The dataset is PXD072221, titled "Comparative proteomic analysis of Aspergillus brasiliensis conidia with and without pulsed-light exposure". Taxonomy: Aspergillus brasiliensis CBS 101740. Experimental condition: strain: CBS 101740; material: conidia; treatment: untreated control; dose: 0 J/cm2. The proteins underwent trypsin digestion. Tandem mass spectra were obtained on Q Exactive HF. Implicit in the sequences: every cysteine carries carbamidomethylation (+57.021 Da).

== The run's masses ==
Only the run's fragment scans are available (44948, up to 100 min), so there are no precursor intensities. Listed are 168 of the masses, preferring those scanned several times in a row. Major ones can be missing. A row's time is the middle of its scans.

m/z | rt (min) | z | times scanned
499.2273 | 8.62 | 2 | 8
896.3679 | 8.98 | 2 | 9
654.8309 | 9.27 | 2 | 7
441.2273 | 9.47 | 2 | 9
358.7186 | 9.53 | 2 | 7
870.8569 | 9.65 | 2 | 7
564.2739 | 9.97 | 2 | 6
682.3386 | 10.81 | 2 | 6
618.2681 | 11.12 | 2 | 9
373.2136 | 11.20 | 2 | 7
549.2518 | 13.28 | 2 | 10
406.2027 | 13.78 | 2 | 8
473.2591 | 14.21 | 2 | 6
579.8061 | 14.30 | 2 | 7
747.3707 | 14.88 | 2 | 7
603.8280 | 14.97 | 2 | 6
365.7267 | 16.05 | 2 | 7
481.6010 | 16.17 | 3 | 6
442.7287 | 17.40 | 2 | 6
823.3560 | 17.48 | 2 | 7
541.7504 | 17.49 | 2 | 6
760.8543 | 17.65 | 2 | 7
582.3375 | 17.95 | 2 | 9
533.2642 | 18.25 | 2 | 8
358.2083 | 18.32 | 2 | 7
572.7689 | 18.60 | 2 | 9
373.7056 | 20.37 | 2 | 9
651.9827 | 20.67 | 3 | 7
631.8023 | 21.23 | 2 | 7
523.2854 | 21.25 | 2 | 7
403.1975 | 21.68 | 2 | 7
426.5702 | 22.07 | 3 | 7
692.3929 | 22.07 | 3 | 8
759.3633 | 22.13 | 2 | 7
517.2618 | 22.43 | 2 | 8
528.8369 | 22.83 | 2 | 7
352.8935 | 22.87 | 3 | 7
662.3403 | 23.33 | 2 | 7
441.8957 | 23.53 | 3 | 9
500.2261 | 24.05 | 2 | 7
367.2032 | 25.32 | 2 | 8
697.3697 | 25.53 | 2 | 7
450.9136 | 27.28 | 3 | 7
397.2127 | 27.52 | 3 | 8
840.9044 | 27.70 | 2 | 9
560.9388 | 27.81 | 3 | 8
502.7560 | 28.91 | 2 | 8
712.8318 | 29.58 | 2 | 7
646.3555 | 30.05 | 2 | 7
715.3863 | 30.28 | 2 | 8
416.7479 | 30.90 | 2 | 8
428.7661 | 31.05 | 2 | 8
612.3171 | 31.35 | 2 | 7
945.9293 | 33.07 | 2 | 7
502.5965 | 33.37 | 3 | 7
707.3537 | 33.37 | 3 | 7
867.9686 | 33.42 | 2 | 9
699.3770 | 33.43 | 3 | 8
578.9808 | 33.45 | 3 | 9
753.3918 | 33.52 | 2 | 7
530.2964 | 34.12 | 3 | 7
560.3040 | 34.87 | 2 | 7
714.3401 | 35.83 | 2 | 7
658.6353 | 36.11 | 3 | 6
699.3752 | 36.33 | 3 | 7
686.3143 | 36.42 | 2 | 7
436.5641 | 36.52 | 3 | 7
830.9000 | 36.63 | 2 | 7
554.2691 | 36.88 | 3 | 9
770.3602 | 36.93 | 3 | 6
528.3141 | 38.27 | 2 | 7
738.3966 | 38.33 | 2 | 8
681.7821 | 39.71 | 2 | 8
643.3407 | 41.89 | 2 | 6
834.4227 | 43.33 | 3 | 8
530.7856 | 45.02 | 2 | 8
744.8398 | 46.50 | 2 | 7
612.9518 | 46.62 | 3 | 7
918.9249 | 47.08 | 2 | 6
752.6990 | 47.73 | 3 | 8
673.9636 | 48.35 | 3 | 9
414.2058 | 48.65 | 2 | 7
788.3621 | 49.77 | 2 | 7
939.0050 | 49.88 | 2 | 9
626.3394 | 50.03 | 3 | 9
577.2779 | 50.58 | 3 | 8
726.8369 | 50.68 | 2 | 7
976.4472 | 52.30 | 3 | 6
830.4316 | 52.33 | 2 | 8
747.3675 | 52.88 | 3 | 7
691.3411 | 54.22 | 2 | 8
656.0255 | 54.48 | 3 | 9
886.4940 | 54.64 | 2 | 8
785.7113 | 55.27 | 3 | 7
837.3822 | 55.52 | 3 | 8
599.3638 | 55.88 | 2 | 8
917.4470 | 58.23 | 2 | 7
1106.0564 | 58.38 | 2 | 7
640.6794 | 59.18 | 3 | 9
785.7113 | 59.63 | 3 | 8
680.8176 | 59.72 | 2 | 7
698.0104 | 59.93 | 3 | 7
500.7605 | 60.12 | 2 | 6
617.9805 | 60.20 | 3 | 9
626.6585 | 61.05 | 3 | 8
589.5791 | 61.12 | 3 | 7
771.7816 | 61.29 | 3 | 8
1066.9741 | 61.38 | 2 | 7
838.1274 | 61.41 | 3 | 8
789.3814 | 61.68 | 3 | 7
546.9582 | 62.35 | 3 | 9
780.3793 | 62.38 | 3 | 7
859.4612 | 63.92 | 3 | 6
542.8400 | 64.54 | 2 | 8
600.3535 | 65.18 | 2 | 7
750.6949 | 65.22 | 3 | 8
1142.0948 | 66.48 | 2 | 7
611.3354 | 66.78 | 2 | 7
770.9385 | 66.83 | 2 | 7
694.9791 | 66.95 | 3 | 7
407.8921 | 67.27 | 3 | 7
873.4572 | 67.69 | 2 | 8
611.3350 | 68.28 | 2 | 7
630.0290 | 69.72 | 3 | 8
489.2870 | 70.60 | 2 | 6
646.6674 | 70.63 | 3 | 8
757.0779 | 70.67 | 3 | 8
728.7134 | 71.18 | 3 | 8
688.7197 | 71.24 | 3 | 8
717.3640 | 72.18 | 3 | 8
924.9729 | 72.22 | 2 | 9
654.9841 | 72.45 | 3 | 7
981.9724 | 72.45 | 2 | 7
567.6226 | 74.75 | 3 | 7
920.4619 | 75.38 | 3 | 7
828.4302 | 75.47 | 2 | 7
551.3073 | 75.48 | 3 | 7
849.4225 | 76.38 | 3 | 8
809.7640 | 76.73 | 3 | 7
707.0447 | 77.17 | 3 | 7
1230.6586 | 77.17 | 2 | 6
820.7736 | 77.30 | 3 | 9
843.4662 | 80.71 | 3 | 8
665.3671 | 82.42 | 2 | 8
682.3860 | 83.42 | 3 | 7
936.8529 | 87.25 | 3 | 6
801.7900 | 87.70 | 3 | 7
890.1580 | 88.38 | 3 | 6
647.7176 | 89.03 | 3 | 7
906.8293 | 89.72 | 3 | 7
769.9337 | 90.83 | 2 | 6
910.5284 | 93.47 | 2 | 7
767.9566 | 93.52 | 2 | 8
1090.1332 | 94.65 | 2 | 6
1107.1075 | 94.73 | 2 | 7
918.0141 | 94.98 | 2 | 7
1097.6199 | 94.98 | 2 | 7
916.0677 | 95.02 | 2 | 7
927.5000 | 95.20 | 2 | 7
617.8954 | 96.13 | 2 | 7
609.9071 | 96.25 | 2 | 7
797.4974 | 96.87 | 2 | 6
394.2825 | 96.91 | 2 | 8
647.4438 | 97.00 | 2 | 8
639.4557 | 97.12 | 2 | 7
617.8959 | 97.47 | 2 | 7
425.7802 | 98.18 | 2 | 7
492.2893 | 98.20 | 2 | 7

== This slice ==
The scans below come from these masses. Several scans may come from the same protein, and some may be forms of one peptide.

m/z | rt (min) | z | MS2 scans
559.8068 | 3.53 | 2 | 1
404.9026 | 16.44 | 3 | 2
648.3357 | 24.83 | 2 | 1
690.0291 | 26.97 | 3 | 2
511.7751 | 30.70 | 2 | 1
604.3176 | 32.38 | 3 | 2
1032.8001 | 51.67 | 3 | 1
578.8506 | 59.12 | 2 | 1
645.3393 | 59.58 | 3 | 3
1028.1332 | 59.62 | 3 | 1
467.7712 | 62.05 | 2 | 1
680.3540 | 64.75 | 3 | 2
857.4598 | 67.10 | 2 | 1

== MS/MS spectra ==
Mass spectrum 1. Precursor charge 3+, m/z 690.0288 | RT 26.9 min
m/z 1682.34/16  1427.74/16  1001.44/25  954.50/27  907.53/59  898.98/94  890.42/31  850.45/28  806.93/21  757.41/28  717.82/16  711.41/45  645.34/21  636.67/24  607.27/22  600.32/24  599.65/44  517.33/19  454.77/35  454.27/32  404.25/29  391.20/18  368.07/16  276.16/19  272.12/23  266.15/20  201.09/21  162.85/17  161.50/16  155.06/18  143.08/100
Rank 1: AAEPSVSFKEDPVGHIKEK, probability 99%
Fragment annotation: y(3) = 404.25 | y(4) = 517.33 | y(6) = 711.41 | y(8) = 907.53 | y(8) 2+ = 454.27 | y(13) 2+ = 757.41 | y(14) 2+ = 806.93 | y(15) 2+ = 850.45 | y(16) 2+ = 898.98 | y(16) 3+ = 599.65 | b(2) = 143.08 | b(3) = 272.12 | y(17)-H2O 2+ = 954.50 | internal AE = 201.09 | y(8) 2+ isotope = 454.77

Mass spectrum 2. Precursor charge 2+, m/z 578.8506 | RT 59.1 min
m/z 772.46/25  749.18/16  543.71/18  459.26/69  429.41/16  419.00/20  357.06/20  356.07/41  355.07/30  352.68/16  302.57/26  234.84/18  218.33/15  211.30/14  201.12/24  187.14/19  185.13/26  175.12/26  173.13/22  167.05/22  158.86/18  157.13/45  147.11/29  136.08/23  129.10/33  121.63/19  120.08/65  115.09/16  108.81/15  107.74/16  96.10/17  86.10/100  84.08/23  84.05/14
Rank 1: ALSISLLPQSK, probability 90%
Fragment annotation: y(1) = 147.11 | y(4) = 459.26 | y(7) = 772.46 | b(2) = 185.13 | y(1)-H2O = 129.10 | a(2) = 157.13 | Q-NH3 immonium = 84.05 | K-NH3 immonium = 84.08 | L/I immonium = 86.10

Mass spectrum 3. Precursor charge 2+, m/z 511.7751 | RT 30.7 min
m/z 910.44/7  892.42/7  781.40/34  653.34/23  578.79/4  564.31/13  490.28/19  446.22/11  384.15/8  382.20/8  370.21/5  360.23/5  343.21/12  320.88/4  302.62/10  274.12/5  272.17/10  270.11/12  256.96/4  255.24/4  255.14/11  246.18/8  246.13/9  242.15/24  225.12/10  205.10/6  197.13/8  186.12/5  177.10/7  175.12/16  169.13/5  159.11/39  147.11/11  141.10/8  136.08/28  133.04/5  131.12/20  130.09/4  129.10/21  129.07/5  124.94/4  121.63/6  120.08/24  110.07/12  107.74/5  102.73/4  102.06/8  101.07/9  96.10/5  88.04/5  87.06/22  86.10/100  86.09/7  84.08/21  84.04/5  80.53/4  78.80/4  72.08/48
Rank 1: IQQYFAPR, probability 99%
Fragment annotation: y(1) = 175.12 | y(2) = 272.17 | y(3) = 343.21 | y(4) = 490.28 | y(5) = 653.34 | y(6) = 781.40 | b(2) = 242.15 | b(3) = 370.21 | y(2)-NH3 = 255.14 | y(7)-NH3 = 892.42 | b(2)-NH3 = 225.12 | Q-NH3 immonium = 84.04 | L/I immonium = 86.10 | Q immonium = 101.07 | F immonium = 120.08 | Y immonium = 136.08

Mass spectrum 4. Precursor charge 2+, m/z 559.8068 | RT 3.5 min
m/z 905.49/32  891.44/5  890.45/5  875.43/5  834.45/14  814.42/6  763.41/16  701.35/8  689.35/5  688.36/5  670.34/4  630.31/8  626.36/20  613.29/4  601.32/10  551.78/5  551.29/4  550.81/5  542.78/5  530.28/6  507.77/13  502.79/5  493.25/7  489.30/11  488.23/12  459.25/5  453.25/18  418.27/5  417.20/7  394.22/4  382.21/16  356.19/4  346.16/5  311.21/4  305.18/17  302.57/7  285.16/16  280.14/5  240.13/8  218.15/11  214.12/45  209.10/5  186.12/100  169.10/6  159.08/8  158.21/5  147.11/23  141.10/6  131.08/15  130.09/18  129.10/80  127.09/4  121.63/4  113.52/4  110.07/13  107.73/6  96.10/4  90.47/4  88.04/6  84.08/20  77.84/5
Rank 1: NVAAHHAISAK, probability 99%
Fragment annotation: y(1) = 147.11 | y(2) = 218.15 | y(3) = 305.18 | y(4) = 418.27 | y(5) = 489.30 | y(6) = 626.36 | y(7) = 763.41 | y(7) 2+ = 382.21 | y(8) = 834.45 | y(9) = 905.49 | y(9) 2+ = 453.25 | y(10) 2+ = 502.79 | b(2) = 214.12 | b(3) = 285.16 | b(4) = 356.19 | b(5) = 493.25 | b(6) = 630.31 | b(7) = 701.35 | b(8) = 814.42 | y(1)-H2O = 129.10 | y(1)-NH3 = 130.09 | b(6)-NH3 = 613.29 | a(2) = 186.12 | precursor-H2O 2+ = 550.81 | precursor-NH3 2+ = 551.29 | internal SA-CO = 131.08 | internal SA = 159.08 | internal AH = 209.10 | internal AHH = 346.16 | internal AAHH = 417.20 | internal HHAI = 459.25 | K-NH3 immonium = 84.08 | H immonium = 110.07 | precursor-NH3 2+ isotope = 551.78

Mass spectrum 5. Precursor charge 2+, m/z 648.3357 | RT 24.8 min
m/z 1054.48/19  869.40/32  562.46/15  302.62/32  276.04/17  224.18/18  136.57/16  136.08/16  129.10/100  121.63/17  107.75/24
Rank 1: KIANPAYFEDK, probability 60%
Fragment annotation: y(7) = 869.40 | y(9) = 1054.48 | y(1)-H2O = 129.10 | b(2)-H2O = 224.18 | Y immonium = 136.08

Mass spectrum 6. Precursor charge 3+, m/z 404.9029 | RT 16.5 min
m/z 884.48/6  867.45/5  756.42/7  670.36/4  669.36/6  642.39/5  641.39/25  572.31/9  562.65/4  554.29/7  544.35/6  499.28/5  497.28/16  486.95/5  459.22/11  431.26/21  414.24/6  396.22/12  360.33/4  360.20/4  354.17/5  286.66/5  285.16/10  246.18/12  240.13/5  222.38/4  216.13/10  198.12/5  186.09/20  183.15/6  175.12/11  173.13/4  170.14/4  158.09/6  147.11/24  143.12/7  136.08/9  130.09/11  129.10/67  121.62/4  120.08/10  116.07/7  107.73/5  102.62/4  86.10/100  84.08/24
Rank 1: LSKQDPINAVK, probability 99%
Fragment annotation: y(1) = 147.11 | y(2) = 246.18 | y(4) = 431.26 | y(4) 2+ = 216.13 | y(5) = 544.35 | y(6) = 641.39 | y(7) = 756.42 | y(8) = 884.48 | b(5) = 572.31 | b(5) 2+ = 286.66 | b(6) = 669.36 | y(1)-H2O = 129.10 | y(1)-NH3 = 130.09 | y(4)-NH3 = 414.24 | y(8)-NH3 = 867.45 | b(5)-H2O = 554.29 | a(2) = 173.13 | internal NA-CO = 158.09 | internal NA = 186.09 | internal NAV = 285.16 | internal PINA = 396.22 | internal SKQD = 459.22 | K-NH3 immonium = 84.08 | L/I immonium = 86.10

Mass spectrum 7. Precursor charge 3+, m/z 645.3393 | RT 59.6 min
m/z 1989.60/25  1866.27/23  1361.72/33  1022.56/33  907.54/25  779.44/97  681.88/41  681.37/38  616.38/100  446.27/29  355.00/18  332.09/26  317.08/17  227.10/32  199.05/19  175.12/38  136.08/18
Rank 1: [-17.0265]-QNISFRFFSAHLAKER, probability 60%
Fragment annotation: y(1) = 175.12 | y(5) = 616.38 | y(11) = 1361.72 | y(11) 2+ = 681.37 | y(11) 2+ isotope = 681.88

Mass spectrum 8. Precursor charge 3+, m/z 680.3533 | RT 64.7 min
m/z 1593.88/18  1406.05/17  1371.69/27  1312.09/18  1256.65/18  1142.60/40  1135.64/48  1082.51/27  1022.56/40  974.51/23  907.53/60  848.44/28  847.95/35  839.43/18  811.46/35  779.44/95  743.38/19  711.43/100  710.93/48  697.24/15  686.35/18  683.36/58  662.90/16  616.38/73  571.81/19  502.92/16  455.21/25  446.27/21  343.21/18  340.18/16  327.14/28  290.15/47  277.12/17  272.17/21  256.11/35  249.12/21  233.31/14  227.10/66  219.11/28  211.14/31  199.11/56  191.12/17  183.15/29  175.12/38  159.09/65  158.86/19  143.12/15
Rank 1: WSAPLIDNPAYKGPWAPR, probability 99%
Fragment annotation: y(1) = 175.12 | y(2) = 272.17 | y(3) = 343.21 | y(6) = 683.36 | y(7) = 811.46 | y(8) = 974.51 | y(10) = 1142.60 | y(10) 2+ = 571.81 | y(11) = 1256.65 | y(12) = 1371.69 | y(12) 2+ = 686.35 | y(15) 2+ = 847.95 | y(15)-NH3 2+ = 839.43 | b(2)-H2O = 256.11 | b(3)-H2O = 327.14 | W immonium = 159.09

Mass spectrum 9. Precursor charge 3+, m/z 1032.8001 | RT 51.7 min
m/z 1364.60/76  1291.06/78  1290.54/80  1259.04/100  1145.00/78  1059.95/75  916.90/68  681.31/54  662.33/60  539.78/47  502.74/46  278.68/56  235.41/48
Rank 1: AAVQFGSM[+15.9949]GLNGDAADVDIDENREEAETR, probability 60%
Fragment annotation: y(8) 2+ = 502.74 | y(11) 2+ = 681.31 | y(16) 2+ = 916.90 | y(19) 2+ = 1059.95 | y(21) 2+ = 1145.00 | y(24) 2+ = 1290.54

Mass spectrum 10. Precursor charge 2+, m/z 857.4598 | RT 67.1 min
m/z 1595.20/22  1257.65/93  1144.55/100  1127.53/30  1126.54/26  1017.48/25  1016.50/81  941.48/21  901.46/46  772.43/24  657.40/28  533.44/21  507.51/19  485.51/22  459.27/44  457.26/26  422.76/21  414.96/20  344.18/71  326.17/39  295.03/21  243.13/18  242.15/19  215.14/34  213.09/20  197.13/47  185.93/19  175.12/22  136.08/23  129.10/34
Rank 1: ITELLQDEDVVGNLR, probability 90%
Fragment annotation: y(1) = 175.12 | y(4) = 459.27 | y(6) = 657.40 | y(7) = 772.43 | y(8) = 901.46 | y(9) = 1016.50 | y(10) = 1144.55 | y(11) = 1257.65 | b(2) = 215.14 | b(3) = 344.18 | b(4) = 457.26 | y(10)-H2O = 1126.54 | y(10)-NH3 = 1127.53 | b(2)-H2O = 197.13 | b(3)-H2O = 326.17 | internal LQ = 242.15 | internal EL = 243.13

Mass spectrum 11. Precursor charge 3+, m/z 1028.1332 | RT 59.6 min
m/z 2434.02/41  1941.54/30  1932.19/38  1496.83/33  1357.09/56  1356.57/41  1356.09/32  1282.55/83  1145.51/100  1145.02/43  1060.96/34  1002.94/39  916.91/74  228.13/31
Rank 1: AAVQFGSMGLNGDAADVDIDENREEAETR at M+2, probability 50%
Fragment annotation: y(16) 2+ = 916.91 | y(18) 2+ = 1002.94 | y(21) 2+ = 1145.02 | y(24) 2+ = 1282.55 | y(25) 2+ = 1356.09 | internal VQ = 228.13

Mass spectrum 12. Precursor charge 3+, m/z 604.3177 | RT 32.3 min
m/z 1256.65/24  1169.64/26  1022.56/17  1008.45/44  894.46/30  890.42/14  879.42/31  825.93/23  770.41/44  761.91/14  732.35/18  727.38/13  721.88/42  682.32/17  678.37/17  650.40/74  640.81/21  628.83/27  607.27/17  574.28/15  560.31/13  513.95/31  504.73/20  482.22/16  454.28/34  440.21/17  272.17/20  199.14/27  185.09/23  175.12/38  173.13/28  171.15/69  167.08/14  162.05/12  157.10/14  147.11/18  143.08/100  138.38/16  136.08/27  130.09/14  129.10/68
Compared with scan 1, the neutral mass is about 257.13 Da lighter. Shared peaks include that scan's b(2). Shifted by that mass, divided by the ion's charge: scan 1's y(3) to 147.11 (y(1) here), y(6) to 454.28 (y(4) here), y(8) to 650.40 (y(6) here), y(13) 2+ to 628.83 (y(11) 2+ here), y(14) 2+ to 678.37 (y(12) 2+ here).
Rank 1: AAEPSVSFKEDPVGHIK, probability 99%
Fragment annotation: y(1) = 147.11 | y(4) = 454.28 | y(6) = 650.40 | y(8) = 894.46 | y(9) = 1022.56 | y(10) = 1169.64 | y(11) = 1256.65 | y(11) 2+ = 628.83 | y(12) 2+ = 678.37 | y(13) 2+ = 721.88 | y(14) 2+ = 770.41 | y(14) 3+ = 513.95 | b(2) = 143.08 | y(1)-H2O = 129.10 | y(1)-NH3 = 130.09 | y(15)-H2O 2+ = 825.93 | internal VG = 157.10 | internal PS-H2O = 167.08 | internal PS = 185.09

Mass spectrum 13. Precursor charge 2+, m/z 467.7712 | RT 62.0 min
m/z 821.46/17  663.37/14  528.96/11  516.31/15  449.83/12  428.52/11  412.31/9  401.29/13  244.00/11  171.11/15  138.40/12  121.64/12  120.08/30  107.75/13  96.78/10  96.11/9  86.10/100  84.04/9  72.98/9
Rank 1: IGTFDLLR, probability 99%
Fragment annotation: y(3) = 401.29 | y(4) = 516.31 | y(5) = 663.37 | y(7) = 821.46 | b(2) = 171.11 | L/I immonium = 86.10 | F immonium = 120.08

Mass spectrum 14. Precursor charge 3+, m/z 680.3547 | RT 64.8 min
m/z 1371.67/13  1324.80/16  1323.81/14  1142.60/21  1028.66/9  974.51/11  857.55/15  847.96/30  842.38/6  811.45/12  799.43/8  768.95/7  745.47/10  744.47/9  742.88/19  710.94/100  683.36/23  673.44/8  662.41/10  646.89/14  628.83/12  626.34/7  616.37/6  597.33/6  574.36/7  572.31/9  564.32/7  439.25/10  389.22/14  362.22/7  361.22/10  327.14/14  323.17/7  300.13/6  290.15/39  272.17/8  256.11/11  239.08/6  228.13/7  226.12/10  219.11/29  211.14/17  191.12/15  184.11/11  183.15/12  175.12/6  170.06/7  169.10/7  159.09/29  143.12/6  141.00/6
The same precursor as scan 8 and at about the same time. Shared peaks include scan 8's y(1), y(2), y(6), y(7), y(8), y(10), y(12) and y(15) 2+.
Rank 1: WSAPLIDNPAYKGPWAPR, probability 99%
Fragment annotation: y(1) = 175.12 | y(2) = 272.17 | y(5) = 626.34 | y(6) = 683.36 | y(7) = 811.45 | y(8) = 974.51 | y(10) = 1142.60 | y(11) 2+ = 628.83 | y(12) = 1371.67 | y(13) 2+ = 742.88 | y(14) 2+ = 799.43 | y(15) 2+ = 847.96 | b(2)-H2O = 256.11 | b(3)-H2O = 327.14 | internal PLID = 439.25 | W immonium = 159.09
Likely co-fragmented peptide: FAAVINPPQAGILAVGTIRK (3+), giving b(2) = 219.11 | b(3) = 290.15 | b(4) = 389.22 | y(5) = 574.36 | y(6) = 673.44 | y(7) = 744.47 | y(13) = 1323.81

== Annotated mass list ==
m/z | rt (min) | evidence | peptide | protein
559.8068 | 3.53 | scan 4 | NVAAHHAISAK | Calnexin (A0A1L9USY7)
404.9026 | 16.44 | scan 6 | LSKQDPINAVK | Calnexin (A0A1L9USY7)
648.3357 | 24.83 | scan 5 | KIANPAYFEDK (uncertain) | Calnexin (A0A1L9USY7), if the peptide is right
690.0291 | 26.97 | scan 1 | AAEPSVSFKEDPVGHIKEK | Calnexin (A0A1L9USY7)
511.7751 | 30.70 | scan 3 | IQQYFAPR | Prephenate dehydrogenase [NADP(+)] (A0A1L9UWX2)
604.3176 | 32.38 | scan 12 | AAEPSVSFKEDPVGHIK | Calnexin (A0A1L9USY7)
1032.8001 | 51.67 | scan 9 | AAVQFGSM[+15.9949]GLNGDAADVDIDENREEAETR (uncertain) | RNA polymerase II degradation factor 1 (A0A1L9UWI9), if the peptide is right
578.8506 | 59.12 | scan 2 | ALSISLLPQSK | Selenoprotein O (A0A1L9UN87)
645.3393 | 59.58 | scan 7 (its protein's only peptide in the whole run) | [-17.0265]-QNISFRFFSAHLAKER (uncertain) | CP-type G domain-containing protein (A0A1L9UAG8), if the peptide is right (rests on one peptide)
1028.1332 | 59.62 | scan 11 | AAVQFGSMGLNGDAADVDIDENREEAETR at M+2 (uncertain) | RNA polymerase II degradation factor 1 (A0A1L9UWI9), if the peptide is right
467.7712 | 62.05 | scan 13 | IGTFDLLR | Selenoprotein O (A0A1L9UN87)
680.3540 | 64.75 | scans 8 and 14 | WSAPLIDNPAYKGPWAPR | Calnexin (A0A1L9USY7)
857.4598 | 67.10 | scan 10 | ITELLQDEDVVGNLR | INT6

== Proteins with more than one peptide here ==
- Scans 1, 4, 6, 8, 12 and 14: 5 peptides of Calnexin (ASPBRDRAFT_27695, A0A1L9USY7). These scans cover residues 105-115, 362-379, 456-474 and 481-491 of its 564 residues. Scan 5 may belong here too.
- Scans 2 and 13: 2 peptides of Selenoprotein O (ASPBRDRAFT_29919, A0A1L9UN87). These scans cover residues 238-248 and 270-277 of its 661 residues.